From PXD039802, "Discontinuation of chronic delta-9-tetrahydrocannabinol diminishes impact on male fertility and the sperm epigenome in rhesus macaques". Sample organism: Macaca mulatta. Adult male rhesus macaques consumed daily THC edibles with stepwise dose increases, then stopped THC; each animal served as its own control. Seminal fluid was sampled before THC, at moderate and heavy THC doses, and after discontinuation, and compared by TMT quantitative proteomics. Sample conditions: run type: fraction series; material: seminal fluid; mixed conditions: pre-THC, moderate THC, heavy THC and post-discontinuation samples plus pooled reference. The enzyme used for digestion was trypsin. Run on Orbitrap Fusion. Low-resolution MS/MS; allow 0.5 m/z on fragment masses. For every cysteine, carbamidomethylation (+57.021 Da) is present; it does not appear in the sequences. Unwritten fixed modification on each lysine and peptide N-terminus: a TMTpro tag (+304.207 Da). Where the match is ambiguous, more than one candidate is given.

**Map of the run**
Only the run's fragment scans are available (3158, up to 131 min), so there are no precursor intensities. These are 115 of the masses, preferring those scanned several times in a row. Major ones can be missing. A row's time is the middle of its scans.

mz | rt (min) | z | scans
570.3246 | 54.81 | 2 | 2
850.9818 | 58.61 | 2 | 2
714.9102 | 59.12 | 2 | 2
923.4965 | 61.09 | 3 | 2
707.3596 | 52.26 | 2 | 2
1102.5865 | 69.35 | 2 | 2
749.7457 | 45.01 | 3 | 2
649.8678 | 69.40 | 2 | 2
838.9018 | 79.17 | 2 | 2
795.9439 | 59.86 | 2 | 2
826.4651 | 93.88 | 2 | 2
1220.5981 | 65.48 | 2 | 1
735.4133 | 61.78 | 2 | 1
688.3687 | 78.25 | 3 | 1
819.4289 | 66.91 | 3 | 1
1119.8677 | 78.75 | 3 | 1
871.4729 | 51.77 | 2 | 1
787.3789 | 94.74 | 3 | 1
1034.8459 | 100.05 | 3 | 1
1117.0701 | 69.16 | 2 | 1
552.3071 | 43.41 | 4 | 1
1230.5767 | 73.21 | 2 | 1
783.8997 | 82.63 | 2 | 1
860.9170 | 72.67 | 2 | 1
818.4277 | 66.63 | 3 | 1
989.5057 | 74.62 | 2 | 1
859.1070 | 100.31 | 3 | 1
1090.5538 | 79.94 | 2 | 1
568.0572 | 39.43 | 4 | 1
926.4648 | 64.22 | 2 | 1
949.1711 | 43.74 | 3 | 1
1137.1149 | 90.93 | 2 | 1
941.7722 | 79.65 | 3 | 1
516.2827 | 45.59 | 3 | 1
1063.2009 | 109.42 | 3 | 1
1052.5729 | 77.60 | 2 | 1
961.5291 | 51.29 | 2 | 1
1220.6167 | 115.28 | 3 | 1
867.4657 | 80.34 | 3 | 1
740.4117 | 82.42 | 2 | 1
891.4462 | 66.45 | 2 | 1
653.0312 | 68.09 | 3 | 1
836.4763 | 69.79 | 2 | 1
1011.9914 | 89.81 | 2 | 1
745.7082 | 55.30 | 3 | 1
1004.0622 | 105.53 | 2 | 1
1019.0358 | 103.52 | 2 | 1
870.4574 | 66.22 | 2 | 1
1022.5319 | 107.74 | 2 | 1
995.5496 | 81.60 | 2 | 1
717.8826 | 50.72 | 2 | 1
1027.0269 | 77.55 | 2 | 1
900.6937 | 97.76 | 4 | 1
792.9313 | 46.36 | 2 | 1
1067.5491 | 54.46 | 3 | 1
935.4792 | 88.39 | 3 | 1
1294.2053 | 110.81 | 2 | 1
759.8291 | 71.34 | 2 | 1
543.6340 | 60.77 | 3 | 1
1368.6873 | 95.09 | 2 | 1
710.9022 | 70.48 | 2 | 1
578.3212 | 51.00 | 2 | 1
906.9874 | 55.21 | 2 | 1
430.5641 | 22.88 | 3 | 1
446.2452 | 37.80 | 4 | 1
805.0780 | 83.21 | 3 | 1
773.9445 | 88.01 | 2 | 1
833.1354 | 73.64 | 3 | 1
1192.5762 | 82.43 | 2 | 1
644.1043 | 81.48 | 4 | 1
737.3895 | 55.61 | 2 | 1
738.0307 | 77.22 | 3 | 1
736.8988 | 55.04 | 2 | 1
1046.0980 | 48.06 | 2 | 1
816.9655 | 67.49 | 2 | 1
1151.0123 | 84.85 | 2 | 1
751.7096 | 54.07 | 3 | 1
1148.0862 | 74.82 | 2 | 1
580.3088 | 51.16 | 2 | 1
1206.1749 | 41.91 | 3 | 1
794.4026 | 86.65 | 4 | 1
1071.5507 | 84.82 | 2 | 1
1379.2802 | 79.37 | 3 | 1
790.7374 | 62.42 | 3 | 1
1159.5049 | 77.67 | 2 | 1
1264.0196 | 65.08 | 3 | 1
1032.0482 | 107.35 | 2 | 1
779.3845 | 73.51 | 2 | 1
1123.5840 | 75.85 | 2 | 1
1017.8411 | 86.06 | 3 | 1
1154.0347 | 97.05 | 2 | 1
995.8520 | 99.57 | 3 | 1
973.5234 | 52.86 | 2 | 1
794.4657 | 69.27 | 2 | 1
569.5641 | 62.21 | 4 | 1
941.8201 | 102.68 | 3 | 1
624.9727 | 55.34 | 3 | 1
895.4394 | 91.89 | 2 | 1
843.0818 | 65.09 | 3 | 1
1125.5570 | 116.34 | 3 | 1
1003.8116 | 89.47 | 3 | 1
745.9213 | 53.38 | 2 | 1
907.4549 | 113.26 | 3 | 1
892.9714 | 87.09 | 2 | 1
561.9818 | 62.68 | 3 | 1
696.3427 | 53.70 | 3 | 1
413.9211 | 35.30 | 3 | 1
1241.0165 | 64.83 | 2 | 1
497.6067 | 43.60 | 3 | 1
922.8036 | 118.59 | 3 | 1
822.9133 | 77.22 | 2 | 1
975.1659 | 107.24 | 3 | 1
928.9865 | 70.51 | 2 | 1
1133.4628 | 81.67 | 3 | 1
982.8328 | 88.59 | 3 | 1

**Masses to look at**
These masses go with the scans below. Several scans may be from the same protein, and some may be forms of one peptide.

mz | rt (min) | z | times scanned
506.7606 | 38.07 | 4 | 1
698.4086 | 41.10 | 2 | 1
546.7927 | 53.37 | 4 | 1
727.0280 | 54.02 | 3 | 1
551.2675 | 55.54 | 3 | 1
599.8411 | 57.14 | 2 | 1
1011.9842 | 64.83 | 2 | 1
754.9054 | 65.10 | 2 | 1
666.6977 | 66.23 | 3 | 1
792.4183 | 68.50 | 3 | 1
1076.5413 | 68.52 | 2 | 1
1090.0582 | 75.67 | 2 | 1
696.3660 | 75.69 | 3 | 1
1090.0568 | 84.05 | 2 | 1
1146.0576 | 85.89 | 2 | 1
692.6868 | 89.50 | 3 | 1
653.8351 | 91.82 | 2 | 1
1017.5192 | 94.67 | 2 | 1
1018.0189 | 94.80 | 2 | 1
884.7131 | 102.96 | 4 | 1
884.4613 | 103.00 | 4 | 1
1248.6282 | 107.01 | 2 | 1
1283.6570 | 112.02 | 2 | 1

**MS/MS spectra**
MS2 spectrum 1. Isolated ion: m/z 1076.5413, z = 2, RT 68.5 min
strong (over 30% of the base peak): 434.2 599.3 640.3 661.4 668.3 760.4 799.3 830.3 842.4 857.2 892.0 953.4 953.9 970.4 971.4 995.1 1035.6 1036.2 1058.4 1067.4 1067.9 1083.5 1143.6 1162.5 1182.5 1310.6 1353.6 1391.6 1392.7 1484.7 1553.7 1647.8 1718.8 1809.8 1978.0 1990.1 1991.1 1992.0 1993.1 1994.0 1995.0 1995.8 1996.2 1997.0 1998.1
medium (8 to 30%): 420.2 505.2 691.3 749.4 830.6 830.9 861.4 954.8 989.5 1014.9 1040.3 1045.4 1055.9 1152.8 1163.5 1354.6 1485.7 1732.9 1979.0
Plausible peptides:
1. EAYMGNVLQGGEGQAPAR | 99%
From: Acetyl-CoA acetyltransferase, mitochondrial (CUL5, A0A1D5QC69)
Fragment annotation: 599.3 is y6, 842.4 is y9, 1083.5 is y11, 1353.6 is y14, 1484.7 is y15, 1647.8 is y16, 1718.8 is y17, 434.2 is b1, 505.2 is b2, 668.3 is b3, 799.3 is b4, 1310.6 is b9, 1553.7 is b12, 1809.8 is b15, 1978.0 is b17, 640.3 is a3, 970.4 is y10 or b6, 1182.5 is y12 or b8, 1067.4 is parent-H2O^2+, 1354.6 is y14 M+1, 1485.7 is y15 M+1, 1979.0 is b17 M+1

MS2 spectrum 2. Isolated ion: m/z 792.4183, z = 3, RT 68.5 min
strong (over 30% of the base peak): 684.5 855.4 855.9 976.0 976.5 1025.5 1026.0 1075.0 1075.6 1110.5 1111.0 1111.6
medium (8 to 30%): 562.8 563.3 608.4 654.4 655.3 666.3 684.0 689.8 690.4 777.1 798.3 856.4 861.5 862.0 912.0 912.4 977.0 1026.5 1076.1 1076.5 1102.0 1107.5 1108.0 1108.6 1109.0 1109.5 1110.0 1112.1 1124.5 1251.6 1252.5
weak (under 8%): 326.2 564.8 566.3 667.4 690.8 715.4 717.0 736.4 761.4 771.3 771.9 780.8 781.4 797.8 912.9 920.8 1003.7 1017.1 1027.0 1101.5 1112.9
Plausible peptides:
1. AYDYEKSEDLQVVAH | 99%
From: Carboxylic ester hydrolase (CES5A, F7AIM4)
Fragment annotation: 326.2 is y3, 666.3 is y6, 781.4 is y7, 715.4 is y10^2+, 861.5 is y12^2+, 654.4 is b3, 689.8 is b6^2+, 798.3 is b8^2+, 855.4 is b9^2+, 912.0 is b10^2+, 976.5 is b11^2+, 1026.0 is b12^2+, 1075.6 is b13^2+, 1111.0 is b14^2+, 655.3 is b3 M+1, 667.4 is y6 M+1

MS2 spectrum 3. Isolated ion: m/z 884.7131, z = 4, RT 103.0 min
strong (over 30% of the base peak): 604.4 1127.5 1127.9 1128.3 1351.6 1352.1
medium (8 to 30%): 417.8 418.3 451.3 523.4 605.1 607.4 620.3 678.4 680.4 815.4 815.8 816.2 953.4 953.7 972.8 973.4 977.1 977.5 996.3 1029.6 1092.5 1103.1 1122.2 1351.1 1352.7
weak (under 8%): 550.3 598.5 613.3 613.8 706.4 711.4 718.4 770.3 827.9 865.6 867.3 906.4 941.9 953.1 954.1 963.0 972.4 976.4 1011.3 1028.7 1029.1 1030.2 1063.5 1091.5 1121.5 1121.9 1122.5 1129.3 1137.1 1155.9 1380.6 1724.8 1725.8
Plausible peptides:
1. RAEDGSVIDYELIDQDARDLYDAGVK with an M+1 precursor | 60%
2. AEDGSVIDYELIDQDARDLYDAGVKR with an M+1 precursor | 10%
The fragments do not clearly separate these candidates.
Fragment annotation, assuming the first: 451.3 is y1, 550.3 is y2, 607.4 is y3, 678.4 is y4, 827.9 is y12^2+, 941.9 is y14^2+, 1351.6 is y21^2+, 770.3 is b11^2+, 977.1 is b23^3+, 815.4 is b5-H2O

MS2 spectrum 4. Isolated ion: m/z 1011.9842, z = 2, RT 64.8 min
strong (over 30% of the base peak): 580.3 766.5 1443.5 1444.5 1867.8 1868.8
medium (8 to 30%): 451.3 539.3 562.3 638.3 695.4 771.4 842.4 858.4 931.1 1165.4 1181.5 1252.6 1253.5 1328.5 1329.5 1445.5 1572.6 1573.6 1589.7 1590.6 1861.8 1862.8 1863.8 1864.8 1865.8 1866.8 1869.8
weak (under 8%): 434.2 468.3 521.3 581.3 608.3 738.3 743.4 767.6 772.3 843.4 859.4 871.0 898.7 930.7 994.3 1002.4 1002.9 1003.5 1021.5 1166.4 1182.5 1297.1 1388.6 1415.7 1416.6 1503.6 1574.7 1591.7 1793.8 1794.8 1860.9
Plausible peptides:
1. ESSYACYYDEK | 99%
From: Legumain (LGMN, G7MZ11)
Fragment annotation: 451.3 is y1, 695.4 is y3, 858.4 is y4, 1021.5 is y5, 1181.5 is y6, 1252.6 is y7, 1589.7 is y10, 521.3 is b2, 608.3 is b3, 771.4 is b4, 842.4 is b5, 1002.4 is b6, 1165.4 is b7, 1328.5 is b8, 1443.5 is b9, 1572.6 is b10, 562.3 is y2-H2O, 743.4 is a4, 580.3 is y2 or a3, 1002.9 is parent-H2O^2+, 772.3 is b4 M+1, 843.4 is b5 M+1, 859.4 is y4 M+1, 1166.4 is b7 M+1, 1182.5 is y6 M+1, 1253.5 is y7 M+1, 1329.5 is b8 M+1, 1444.5 is b9 M+1, 1573.6 is b10 M+1, 1590.6 is y10 M+1

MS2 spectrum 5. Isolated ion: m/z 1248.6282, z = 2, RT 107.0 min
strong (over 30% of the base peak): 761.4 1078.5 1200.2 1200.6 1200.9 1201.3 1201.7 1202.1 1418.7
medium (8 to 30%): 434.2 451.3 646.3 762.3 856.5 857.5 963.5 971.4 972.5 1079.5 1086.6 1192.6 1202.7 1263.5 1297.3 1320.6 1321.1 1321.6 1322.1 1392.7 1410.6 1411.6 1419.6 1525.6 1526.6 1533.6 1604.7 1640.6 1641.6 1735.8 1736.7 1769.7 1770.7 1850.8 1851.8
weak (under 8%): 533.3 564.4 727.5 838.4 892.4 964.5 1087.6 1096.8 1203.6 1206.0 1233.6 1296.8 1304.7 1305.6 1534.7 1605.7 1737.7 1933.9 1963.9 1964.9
Plausible peptides:
1. EVLDMADNAFDDEYLK | 99%
From: NAD(P)(+)--arginine ADP-ribosyltransferase (ART3, A0A5F8AMS9)
Fragment annotation: 451.3 is y1, 564.4 is y2, 727.5 is y3, 856.5 is y4, 971.4 is y5, 1086.6 is y6, 1233.6 is y7, 1304.7 is y8, 1418.7 is y9, 1533.6 is y10, 1604.7 is y11, 1735.8 is y12, 1850.8 is y13, 1963.9 is y14, 434.2 is b1, 533.3 is b2, 646.3 is b3, 761.4 is b4, 892.4 is b5, 963.5 is b6, 1078.5 is b7, 1192.6 is b8, 1263.5 is b9, 1410.6 is b10, 1525.6 is b11, 1640.6 is b12, 1769.7 is b13, 838.4 is y4-H2O, 1392.7 is b10-H2O, 762.3 is b4 M+1, 857.5 is y4 M+1, 964.5 is b6 M+1, 972.5 is y5 M+1, 1079.5 is b7 M+1, 1087.6 is y6 M+1, 1305.6 is y8 M+1, 1419.6 is y9 M+1, 1526.6 is b11 M+1, 1534.7 is y10 M+1, 1605.7 is y11 M+1, 1641.6 is b12 M+1, 1736.7 is y12 M+1, 1770.7 is b13 M+1, 1851.8 is y13 M+1, 1964.9 is y14 M+1

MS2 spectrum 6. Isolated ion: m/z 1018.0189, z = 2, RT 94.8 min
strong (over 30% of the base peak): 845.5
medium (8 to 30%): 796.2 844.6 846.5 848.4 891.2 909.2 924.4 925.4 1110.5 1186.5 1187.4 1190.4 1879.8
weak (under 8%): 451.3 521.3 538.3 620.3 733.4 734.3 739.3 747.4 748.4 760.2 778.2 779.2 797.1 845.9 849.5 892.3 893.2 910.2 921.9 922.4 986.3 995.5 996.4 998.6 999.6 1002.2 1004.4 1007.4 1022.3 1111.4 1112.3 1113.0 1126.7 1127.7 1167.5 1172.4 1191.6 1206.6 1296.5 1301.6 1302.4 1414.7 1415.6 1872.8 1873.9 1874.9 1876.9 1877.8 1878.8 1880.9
Plausible peptides:
1. SEVIDFDGESSLLYR with an M+1 precursor | 99%
From: Contactin-associated protein-like 4 (LOC100429145, A0A5F8ARJ0)
Fragment annotation: 451.3 is y3, 924.4 is y8, 1186.5 is y10, 1301.6 is y11, 1414.7 is y12, 521.3 is b2, 620.3 is b3, 733.4 is b4, 848.4 is b5, 995.5 is b6, 1110.5 is b7, 1167.5 is b8, 1296.5 is b9, 734.3 is b4 M+1, 925.4 is y8 M+1, 996.4 is b6 M+1, 1111.4 is b7 M+1, 1187.4 is y10 M+1, 1302.4 is y11 M+1, 1415.6 is y12 M+1

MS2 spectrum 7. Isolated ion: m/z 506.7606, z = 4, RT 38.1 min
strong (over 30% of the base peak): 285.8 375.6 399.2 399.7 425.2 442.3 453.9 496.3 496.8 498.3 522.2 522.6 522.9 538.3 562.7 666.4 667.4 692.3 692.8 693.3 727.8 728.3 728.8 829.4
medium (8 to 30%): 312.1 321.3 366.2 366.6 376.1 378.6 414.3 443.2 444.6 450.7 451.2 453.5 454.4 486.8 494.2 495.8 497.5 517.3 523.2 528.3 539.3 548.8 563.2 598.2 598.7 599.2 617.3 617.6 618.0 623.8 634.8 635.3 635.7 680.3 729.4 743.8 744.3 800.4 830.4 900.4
Plausible peptides:
1. HQADACHAYQIIHR | 99%
From: Legumain (LGMN, G7MZ11)
Fragment annotation: 312.1 is y2, 425.2 is y3, 538.3 is y4, 666.4 is y5, 829.4 is y6, 900.4 is y7, 450.7 is y7^2+, 635.3 is y10^2+, 692.3 is y11^2+, 728.3 is y12^2+, 442.3 is b1, 285.8 is b2^2+, 321.3 is b3^2+, 378.6 is b4^2+, 494.2 is b6^2+, 562.7 is b7^2+, 598.2 is b8^2+, 680.3 is b9^2+, 453.9 is b9^3+, 744.3 is b10^2+, 800.4 is b11^2+, 414.3 is a1 or b5^2+, 443.2 is b1 M+1, 539.3 is y4 M+1, 667.4 is y5 M+1, 830.4 is y6 M+1

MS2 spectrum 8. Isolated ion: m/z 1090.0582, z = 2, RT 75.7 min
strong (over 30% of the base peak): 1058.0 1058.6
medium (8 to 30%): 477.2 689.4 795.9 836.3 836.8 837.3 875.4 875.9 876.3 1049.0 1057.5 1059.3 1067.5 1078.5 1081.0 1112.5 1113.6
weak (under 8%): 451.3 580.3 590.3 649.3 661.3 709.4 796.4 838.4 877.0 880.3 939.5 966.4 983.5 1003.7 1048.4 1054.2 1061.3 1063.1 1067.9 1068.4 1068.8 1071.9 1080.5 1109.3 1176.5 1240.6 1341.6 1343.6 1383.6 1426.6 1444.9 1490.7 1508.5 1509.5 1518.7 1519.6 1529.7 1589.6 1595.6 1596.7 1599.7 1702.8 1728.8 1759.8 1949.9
Plausible peptides:
1. GDIVM[+15.9949]FEGATEEEK | 99%
From: Carboxylic ester hydrolase (CES5A, F7AIM4)
Fragment annotation: 451.3 is y1, 580.3 is y2, 709.4 is y3, 838.4 is y4, 939.5 is y5, 1067.5 is y7, 1343.6 is y9, 1490.7 is y10, 1589.6 is y11, 1702.8 is y12, 477.2 is b2, 590.3 is b3, 689.4 is b4, 836.3 is b5, 983.5 is b6, 1112.5 is b7, 1240.6 is b9, 1341.6 is b10, 1599.7 is b12, 1728.8 is b13, 1081.0 is parent-H2O^2+

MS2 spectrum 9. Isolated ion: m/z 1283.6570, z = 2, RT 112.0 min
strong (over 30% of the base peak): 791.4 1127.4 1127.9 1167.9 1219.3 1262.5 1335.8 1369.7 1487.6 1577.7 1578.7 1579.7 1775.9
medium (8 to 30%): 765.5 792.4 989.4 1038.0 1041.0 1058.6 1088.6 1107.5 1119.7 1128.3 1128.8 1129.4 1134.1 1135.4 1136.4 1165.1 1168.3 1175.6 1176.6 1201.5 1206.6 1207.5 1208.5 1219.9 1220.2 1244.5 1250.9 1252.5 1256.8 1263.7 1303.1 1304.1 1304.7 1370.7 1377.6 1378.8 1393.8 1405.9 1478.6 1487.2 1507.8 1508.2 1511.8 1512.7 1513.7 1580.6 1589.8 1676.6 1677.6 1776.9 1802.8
Plausible peptides:
1. IEEDVVVTDSGMELLTCVPR | 90%
From: Xaa-Pro dipeptidase (PEPD, A0A1D5RII3)
Fragment annotation: 1175.6 is y10, 1262.5 is y11, 1377.6 is y12, 1478.6 is y13, 1577.7 is y14, 1775.9 is y16, 791.4 is b4, 989.4 is b6, 1088.6 is b7, 1304.7 is b9, 792.4 is b4 M+1, 1176.6 is y10 M+1, 1263.7 is y11 M+1, 1378.8 is y12 M+1, 1776.9 is y16 M+1

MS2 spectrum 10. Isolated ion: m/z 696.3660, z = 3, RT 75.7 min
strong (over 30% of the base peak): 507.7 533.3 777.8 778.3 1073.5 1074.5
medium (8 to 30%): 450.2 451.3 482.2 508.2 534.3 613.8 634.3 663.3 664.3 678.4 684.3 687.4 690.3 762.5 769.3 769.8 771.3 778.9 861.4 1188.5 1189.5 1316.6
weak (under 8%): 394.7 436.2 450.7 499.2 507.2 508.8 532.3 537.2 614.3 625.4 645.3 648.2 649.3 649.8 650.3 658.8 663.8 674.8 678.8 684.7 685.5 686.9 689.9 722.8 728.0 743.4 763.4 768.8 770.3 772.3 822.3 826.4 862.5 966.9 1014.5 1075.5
Plausible peptides:
1. LDTHQDPDVVNLNFR | 99%
From: Contactin-associated protein-like 4 (LOC100429145, A0A5F8ARJ0)
Fragment annotation: 436.2 is y3, 663.3 is y5, 762.5 is y6, 861.4 is y7, 1073.5 is y9, 537.2 is y9^2+, 1188.5 is y10, 1316.6 is y11, 658.8 is y11^2+, 777.8 is y13^2+, 533.3 is b2, 634.3 is b3, 771.3 is b4, 450.2 is b5^2+, 1014.5 is b6, 507.7 is b6^2+, 613.8 is b8^2+, 769.8 is b11^2+, 532.3 is y4-NH3, 645.3 is y5-H2O, 649.8 is y11-H2O^2+, 743.4 is a4, 690.3 is parent-H2O^3+, 534.3 is b2 M+1, 763.4 is y6 M+1, 772.3 is b4 M+1, 862.5 is y7 M+1, 1074.5 is y9 M+1, 1189.5 is y10 M+1

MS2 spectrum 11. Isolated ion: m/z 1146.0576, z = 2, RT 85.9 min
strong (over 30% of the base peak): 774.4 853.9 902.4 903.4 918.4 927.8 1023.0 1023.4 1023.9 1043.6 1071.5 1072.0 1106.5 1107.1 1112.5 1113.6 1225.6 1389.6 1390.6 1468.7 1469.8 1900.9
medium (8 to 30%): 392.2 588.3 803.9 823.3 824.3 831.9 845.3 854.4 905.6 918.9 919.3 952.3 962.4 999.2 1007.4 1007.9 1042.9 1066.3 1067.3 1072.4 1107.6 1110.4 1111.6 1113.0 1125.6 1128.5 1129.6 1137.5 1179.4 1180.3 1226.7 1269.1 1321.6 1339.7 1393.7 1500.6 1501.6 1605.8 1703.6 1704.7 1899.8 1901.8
Plausible peptides:
1. SPVGEQPILNEHTFCAGM | 99%
From: Peptidase S1 domain-containing protein (EGK_12957, G7NQN4)
Fragment annotation: 823.3 is y7, 952.3 is y8, 1066.3 is y9, 1179.4 is y10, 1389.6 is y12, 1703.6 is y15, 1899.8 is y17, 392.2 is b1, 588.3 is b3, 774.4 is b5, 902.4 is b6, 1112.5 is b8, 1225.6 is b9, 1339.7 is b10, 1468.7 is b11, 1605.8 is b12, 853.9 is b13^2+, 1007.4 is b15^2+, 1071.5 is b17^2+, 1500.6 is y13-NH3, 1321.6 is b10-H2O, 824.3 is y7 M+1, 903.4 is b6 M+1, 1067.3 is y9 M+1, 1180.3 is y10 M+1, 1226.7 is b9 M+1, 1390.6 is y12 M+1, 1469.8 is b11 M+1, 1501.6 is y13-NH3 M+1, 1704.7 is y15 M+1

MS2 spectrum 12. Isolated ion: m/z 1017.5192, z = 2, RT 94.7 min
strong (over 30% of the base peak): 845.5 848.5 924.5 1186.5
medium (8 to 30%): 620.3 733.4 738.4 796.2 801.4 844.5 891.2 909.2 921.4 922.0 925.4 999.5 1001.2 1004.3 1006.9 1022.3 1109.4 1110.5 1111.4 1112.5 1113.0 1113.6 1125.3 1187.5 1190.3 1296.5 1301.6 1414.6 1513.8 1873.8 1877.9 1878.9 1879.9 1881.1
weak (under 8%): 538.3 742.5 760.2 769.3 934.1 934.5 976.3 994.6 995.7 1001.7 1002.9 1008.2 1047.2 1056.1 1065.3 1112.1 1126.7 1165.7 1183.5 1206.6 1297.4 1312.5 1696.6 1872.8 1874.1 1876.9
Plausible peptides:
1. SEVIDFDGESSLLYR | 99%
From: Contactin-associated protein-like 4 (LOC100429145, A0A5F8ARJ0)
Fragment annotation: 738.4 is y6, 924.5 is y8, 1186.5 is y10, 1301.6 is y11, 1414.6 is y12, 1513.8 is y13, 620.3 is b3, 733.4 is b4, 848.5 is b5, 995.7 is b6, 1110.5 is b7, 1296.5 is b9, 925.4 is y8 M+1, 1111.4 is b7 M+1, 1187.5 is y10 M+1, 1297.4 is b9 M+1

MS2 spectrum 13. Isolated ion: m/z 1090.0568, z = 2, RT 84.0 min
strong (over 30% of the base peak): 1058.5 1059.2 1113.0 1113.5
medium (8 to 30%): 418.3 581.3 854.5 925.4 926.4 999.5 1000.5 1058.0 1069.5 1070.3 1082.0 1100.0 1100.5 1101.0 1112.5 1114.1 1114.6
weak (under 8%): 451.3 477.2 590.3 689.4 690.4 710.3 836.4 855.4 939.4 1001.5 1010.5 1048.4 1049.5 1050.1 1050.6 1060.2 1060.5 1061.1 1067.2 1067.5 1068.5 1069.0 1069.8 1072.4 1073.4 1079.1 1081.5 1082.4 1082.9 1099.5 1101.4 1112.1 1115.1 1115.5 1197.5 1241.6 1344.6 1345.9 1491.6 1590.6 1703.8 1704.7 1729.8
Same precursor as scan 8, but 8 min later. The peaks in common include scan 8's b2, b3, b4, b5, b7, y1, y5 and y7.
Plausible peptides:
1. GDIVM[+15.9949]FEGATEEEK | 90%
From: Carboxylic ester hydrolase (CES5A, F7AIM4)
Fragment annotation: 451.3 is y1, 939.4 is y5, 1010.5 is y6, 1067.5 is y7, 477.2 is b2, 590.3 is b3, 689.4 is b4, 836.4 is b5, 1112.5 is b7, 1049.5 is y7-H2O, 1082.0 is parent-NH3^2+

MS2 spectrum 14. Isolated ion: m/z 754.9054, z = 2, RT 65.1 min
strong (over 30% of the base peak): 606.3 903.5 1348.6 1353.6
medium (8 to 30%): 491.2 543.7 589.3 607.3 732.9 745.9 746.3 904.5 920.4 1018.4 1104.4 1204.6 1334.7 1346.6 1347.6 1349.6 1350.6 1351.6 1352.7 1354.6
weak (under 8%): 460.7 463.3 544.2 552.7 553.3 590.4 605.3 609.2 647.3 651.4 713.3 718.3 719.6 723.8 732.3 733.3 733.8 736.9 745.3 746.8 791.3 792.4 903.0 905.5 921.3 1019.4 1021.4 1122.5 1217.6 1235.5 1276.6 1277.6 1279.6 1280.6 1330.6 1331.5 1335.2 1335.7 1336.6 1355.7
Plausible peptides:
1. WDGQETTLVR | 99%
From: Fatty acid binding protein 3 (FABP3, G7MI71)
Fragment annotation: 589.3 is y5, 718.3 is y6, 903.5 is y8, 1018.4 is y9, 491.2 is b1, 606.3 is b2, 791.3 is b4, 920.4 is b5, 1021.4 is b6, 1122.5 is b7, 1235.5 is b8, 1334.7 is b9, 1104.4 is b7-H2O, 1217.6 is b8-H2O, 463.3 is a1, 745.9 is parent-H2O^2+, 590.4 is y5 M+1, 607.3 is b2 M+1, 792.4 is b4 M+1, 904.5 is y8 M+1, 921.3 is b5 M+1, 1019.4 is y9 M+1

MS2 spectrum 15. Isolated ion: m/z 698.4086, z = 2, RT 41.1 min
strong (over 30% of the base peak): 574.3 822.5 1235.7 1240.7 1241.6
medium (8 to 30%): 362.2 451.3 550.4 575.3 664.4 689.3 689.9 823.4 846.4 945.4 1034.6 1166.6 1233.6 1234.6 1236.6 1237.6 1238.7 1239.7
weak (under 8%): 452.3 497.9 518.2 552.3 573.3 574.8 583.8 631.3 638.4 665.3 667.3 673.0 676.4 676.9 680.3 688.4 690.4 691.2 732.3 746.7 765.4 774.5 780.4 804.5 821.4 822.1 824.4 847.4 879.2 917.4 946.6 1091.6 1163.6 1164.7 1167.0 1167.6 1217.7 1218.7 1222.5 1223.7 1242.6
Plausible peptides:
1. GPDGTNVK | 99%
From: Beta-catenin-interacting protein 1 (CLSTN1, F7HLC1)
Fragment annotation: 451.3 is y1, 550.4 is y2, 664.4 is y3, 765.4 is y4, 822.5 is y5, 1034.6 is y7, 362.2 is b1, 574.3 is b3, 631.3 is b4, 732.3 is b5, 846.4 is b6, 945.4 is b7, 804.5 is y5-H2O, 689.3 is parent-H2O^2+, 452.3 is y1 M+1, 665.3 is y3 M+1, 823.4 is y5 M+1, 847.4 is b6 M+1, 946.6 is b7 M+1

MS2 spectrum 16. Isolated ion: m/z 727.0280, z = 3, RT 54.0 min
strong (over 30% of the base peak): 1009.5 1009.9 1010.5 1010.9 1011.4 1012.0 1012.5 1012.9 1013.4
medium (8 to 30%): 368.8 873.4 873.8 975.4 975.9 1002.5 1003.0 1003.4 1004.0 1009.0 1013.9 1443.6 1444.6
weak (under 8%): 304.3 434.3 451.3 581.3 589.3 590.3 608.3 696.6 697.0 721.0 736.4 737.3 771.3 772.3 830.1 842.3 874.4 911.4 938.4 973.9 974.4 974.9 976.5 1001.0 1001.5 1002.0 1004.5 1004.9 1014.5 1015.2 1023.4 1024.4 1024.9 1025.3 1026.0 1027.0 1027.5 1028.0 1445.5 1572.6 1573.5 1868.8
Compared with scan 4, this peptide measures about 156.11 Da heavier. Recurring here: scan 4's b3, b4, b5, b6, b9 and b10.
Plausible peptides:
1. ESSYACYYDEKR | 90%
From: Legumain (LGMN, G7MZ11)
Fragment annotation: 304.3 is y2^2+, 736.4 is y3, 368.8 is y3^2+, 830.1 is y10^2+, 873.8 is y11^2+, 434.3 is b1, 608.3 is b3, 771.3 is b4, 842.3 is b5, 1002.5 is b6, 1443.6 is b9, 1572.6 is b10, 1003.4 is b11^2+, 737.3 is y3 M+1, 1444.6 is b9 M+1, 1573.5 is b10 M+1

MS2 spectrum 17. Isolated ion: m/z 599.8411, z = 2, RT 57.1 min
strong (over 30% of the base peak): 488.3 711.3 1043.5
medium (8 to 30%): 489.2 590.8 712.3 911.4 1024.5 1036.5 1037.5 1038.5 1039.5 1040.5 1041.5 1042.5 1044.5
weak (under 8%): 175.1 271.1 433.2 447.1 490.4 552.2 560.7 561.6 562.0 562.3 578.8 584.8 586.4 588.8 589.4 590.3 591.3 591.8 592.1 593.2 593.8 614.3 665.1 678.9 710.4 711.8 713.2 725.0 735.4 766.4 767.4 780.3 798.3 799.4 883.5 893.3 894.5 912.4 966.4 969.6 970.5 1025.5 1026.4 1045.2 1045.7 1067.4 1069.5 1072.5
Plausible peptides:
1. QYDSILR | 95%
From: Beta-catenin-interacting protein 1 (CLSTN1, F7HLC1)
Fragment annotation: 175.1 is y1, 488.3 is y4, 766.4 is y6, 433.2 is b1, 711.3 is b3, 798.3 is b4, 911.4 is b5, 1024.5 is b6, 586.4 is y5-NH3, 780.3 is b4-H2O, 894.5 is b5-NH3, 883.5 is a5, 590.8 is parent-H2O^2+, 489.2 is y4 M+1, 767.4 is y6 M+1, 799.4 is b4 M+1, 912.4 is b5 M+1, 1025.5 is b6 M+1

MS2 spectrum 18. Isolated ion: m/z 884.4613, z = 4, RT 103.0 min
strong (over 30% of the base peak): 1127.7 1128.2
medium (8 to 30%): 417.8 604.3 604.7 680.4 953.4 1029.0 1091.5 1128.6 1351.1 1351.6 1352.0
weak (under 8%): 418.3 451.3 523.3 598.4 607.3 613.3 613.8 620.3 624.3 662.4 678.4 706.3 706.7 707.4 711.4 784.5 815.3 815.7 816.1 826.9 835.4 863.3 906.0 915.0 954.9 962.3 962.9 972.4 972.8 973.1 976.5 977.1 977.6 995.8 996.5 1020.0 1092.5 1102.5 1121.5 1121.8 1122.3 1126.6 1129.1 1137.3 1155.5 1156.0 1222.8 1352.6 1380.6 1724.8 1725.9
Plausible peptides:
1. AEDGSVIDYELIDQDARDLYDAGVKR | 90%
From: Annexin (ANXA2, F7H0C7)
Fragment annotation: 607.3 is y2, 706.3 is y3, 417.8 is y5^2+, 613.3 is y8^2+, 784.5 is y11^2+, 906.0 is y13^2+, 604.7 is y13^3+, 680.4 is y15^3+, 1222.8 is y18^2+, 953.4 is y22^3+, 620.3 is b3, 976.5 is b7, 1091.5 is b8, 1724.8 is b13, 1155.5 is b18^2+, 1351.6 is b21^2+, 1092.5 is b8 M+1, 1725.9 is b13 M+1

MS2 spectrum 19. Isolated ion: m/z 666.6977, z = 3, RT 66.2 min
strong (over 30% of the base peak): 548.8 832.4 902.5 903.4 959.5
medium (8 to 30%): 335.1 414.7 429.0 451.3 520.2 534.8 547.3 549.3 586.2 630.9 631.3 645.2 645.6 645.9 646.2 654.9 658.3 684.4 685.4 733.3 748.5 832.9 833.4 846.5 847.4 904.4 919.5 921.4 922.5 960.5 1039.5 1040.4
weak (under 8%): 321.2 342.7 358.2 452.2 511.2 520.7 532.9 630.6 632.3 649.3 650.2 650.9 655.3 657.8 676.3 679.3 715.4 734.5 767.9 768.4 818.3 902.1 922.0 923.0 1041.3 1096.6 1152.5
Plausible peptides:
1. VNNTILHPEIVECR | 99%
From: Xaa-Pro dipeptidase (PEPD, A0A1D5RII3)
Fragment annotation: 335.1 is y2, 676.3 is y5, 902.5 is y7, 1039.5 is y8, 520.2 is y8^2+, 1152.5 is y9, 684.4 is y11^2+, 733.3 is b4, 846.5 is b5, 959.5 is b6, 1096.6 is b7, 548.8 is b7^2+, 767.9 is b11^2+, 832.4 is b12^2+, 658.3 is y5-H2O, 715.4 is b4-H2O, 734.5 is b4 M+1, 847.4 is b5 M+1, 903.4 is y7 M+1, 960.5 is b6 M+1, 1040.4 is y8 M+1

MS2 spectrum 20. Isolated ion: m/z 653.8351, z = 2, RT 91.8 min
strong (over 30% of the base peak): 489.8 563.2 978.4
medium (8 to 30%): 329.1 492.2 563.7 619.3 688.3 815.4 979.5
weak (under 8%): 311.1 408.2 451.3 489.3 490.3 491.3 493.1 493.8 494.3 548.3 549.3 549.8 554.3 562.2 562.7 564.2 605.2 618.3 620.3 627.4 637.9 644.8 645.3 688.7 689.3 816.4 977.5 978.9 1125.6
Plausible peptides:
1. DAGAPVYFY | 99%
From: Carboxylic ester hydrolase (CES5A, F7AIM4)
Fragment annotation: 329.1 is y2, 492.2 is y3, 688.3 is y5, 619.3 is b4, 815.4 is b6, 978.4 is b7, 1125.6 is b8, 311.1 is y2-H2O, 644.8 is parent-H2O^2+, 493.1 is y3 M+1, 620.3 is b4 M+1

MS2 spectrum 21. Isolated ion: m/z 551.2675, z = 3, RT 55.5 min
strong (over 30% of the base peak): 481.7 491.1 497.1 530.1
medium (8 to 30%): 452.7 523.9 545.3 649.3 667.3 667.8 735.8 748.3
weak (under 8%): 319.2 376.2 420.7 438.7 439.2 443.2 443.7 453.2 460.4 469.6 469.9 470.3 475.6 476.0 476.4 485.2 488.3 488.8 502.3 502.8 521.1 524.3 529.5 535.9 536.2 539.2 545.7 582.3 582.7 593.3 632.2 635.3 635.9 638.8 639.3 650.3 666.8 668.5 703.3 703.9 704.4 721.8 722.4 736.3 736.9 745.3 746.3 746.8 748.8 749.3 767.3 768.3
Plausible peptides:
1. LSM[+15.9949]DHVCLGHY | 99%
From: Legumain (LGMN, G7MZ11)
Fragment annotation: 649.3 is y5, 748.3 is y6, 767.3 is b4, 452.7 is b5^2+, 667.3 is b9^2+, 735.8 is b10^2+, 491.1 is b10^3+, 545.3 is parent-H2O^3+, 650.3 is y5 M+1, 768.3 is b4 M+1

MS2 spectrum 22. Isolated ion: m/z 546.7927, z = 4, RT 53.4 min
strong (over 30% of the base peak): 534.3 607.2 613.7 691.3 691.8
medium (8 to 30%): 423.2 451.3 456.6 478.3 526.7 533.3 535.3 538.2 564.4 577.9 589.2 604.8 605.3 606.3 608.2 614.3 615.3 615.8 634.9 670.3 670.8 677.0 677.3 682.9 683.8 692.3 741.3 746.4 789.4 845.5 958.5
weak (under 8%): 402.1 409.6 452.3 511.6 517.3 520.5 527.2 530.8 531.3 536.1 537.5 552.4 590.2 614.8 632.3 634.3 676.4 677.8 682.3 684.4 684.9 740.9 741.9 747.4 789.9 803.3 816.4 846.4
Plausible peptides:
1. VEVNVIHTANPVEHANH | 99%
From: Beta-catenin-interacting protein 1 (CLSTN1, F7HLC1)
Fragment annotation: 478.3 is y4, 607.2 is y5, 803.3 is y7, 402.1 is y7^2+, 613.7 is y11^2+, 670.3 is y12^2+, 533.3 is b2, 632.3 is b3, 746.4 is b4, 845.5 is b5, 958.5 is b6, 634.9 is b9^2+, 691.3 is b10^2+, 789.4 is b12^2+, 589.2 is y5-H2O, 608.2 is y5 M+1, 747.4 is b4 M+1, 846.4 is b5 M+1

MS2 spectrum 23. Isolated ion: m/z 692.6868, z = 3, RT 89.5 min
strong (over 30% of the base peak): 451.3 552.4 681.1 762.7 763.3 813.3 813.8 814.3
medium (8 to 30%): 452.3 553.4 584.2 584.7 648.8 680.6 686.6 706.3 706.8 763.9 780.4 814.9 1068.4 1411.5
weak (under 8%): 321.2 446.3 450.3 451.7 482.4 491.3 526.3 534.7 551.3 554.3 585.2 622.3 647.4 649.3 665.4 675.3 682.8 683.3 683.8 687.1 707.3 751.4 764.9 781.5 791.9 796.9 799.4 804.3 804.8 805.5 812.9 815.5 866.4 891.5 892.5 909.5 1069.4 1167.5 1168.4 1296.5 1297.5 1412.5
Plausible peptides:
1. WMEDSDVEDLTK | 99%
From: Legumain (LGMN, G7MZ11)
Fragment annotation: 451.3 is y1, 552.4 is y2, 665.4 is y3, 780.4 is y4, 909.5 is y5, 491.3 is b1, 622.3 is b2, 751.4 is b3, 866.4 is b4, 1068.4 is b6, 534.7 is b6^2+, 1167.5 is b7, 584.2 is b7^2+, 1296.5 is b8, 648.8 is b8^2+, 1411.5 is b9, 706.3 is b9^2+, 762.7 is b10^2+, 813.8 is b11^2+, 647.4 is y3-H2O, 891.5 is y5-H2O, 804.3 is b11-H2O^2+, 686.6 is parent-H2O^3+, 553.4 is y2 M+1, 781.5 is y4 M+1, 1069.4 is b6 M+1, 1168.4 is b7 M+1, 1297.5 is b8 M+1, 1412.5 is b9 M+1

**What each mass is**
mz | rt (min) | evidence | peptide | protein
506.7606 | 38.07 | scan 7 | HQADACHAYQIIHR | LGMN
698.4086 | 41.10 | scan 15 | GPDGTNVK | CLSTN1
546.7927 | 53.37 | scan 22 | VEVNVIHTANPVEHANH | CLSTN1
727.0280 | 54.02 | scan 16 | ESSYACYYDEKR | LGMN
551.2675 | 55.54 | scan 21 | LSM[+15.9949]DHVCLGHY | LGMN
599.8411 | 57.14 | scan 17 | QYDSILR | CLSTN1
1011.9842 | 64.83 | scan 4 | ESSYACYYDEK | LGMN
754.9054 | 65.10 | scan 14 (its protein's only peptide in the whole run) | WDGQETTLVR | FABP3 (rests on one peptide)
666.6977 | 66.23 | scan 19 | VNNTILHPEIVECR | PEPD
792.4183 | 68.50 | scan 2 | AYDYEKSEDLQVVAH | CES5A
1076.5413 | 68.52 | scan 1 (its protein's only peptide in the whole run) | EAYMGNVLQGGEGQAPAR | CUL5 (rests on one peptide)
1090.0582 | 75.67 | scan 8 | GDIVM[+15.9949]FEGATEEEK | CES5A
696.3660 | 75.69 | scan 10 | LDTHQDPDVVNLNFR | Contactin-associated protein-like 4 (A0A5F8ARJ0)
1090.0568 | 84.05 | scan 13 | GDIVM[+15.9949]FEGATEEEK | CES5A
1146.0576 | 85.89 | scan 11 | SPVGEQPILNEHTFCAGM | Peptidase S1 domain-containing protein (G7NQN4)
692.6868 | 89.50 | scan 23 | WMEDSDVEDLTK | LGMN
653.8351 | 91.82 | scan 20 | DAGAPVYFY | CES5A
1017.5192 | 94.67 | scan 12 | SEVIDFDGESSLLYR | Contactin-associated protein-like 4 (A0A5F8ARJ0)
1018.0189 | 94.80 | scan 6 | SEVIDFDGESSLLYR with an M+1 precursor | Contactin-associated protein-like 4 (A0A5F8ARJ0)
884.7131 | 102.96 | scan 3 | RAEDGSVIDYELIDQDARDLYDAGVK with an M+1 precursor (uncertain) | -
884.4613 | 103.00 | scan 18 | AEDGSVIDYELIDQDARDLYDAGVKR | ANXA2
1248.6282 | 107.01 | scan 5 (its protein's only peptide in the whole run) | EVLDMADNAFDDEYLK | ART3 (rests on one peptide)
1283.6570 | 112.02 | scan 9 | IEEDVVVTDSGMELLTCVPR | PEPD

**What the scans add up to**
- Scans 2, 8, 13 and 20: 3 peptides of Carboxylic ester hydrolase (CES5A, F7AIM4). These scans cover residues 290-304, 453-461 and 497-510 of its 604 residues.
- Scans 4, 7, 16, 21 and 23: 5 peptides of Legumain (LGMN, G7MZ11). These scans cover residues 45-58, 214-225, 237-248 and 423-433 of its 433 residues.
- Scans 6, 10 and 12: 2 peptides of Contactin-associated protein-like 4 (LOC100429145, A0A5F8ARJ0). These scans cover residues 181-195 and 1086-1100 of its 1309 residues.
- Scans 9 and 19: 2 peptides of Xaa-Pro dipeptidase (PEPD, A0A1D5RII3). These scans cover residues 185-198 and 465-484 of its 507 residues.
- Scans 15, 17 and 22: 3 peptides of Beta-catenin-interacting protein 1 (CLSTN1, F7HLC1). These scans cover residues 213-220, 255-261 and 885-901 of its 1114 residues.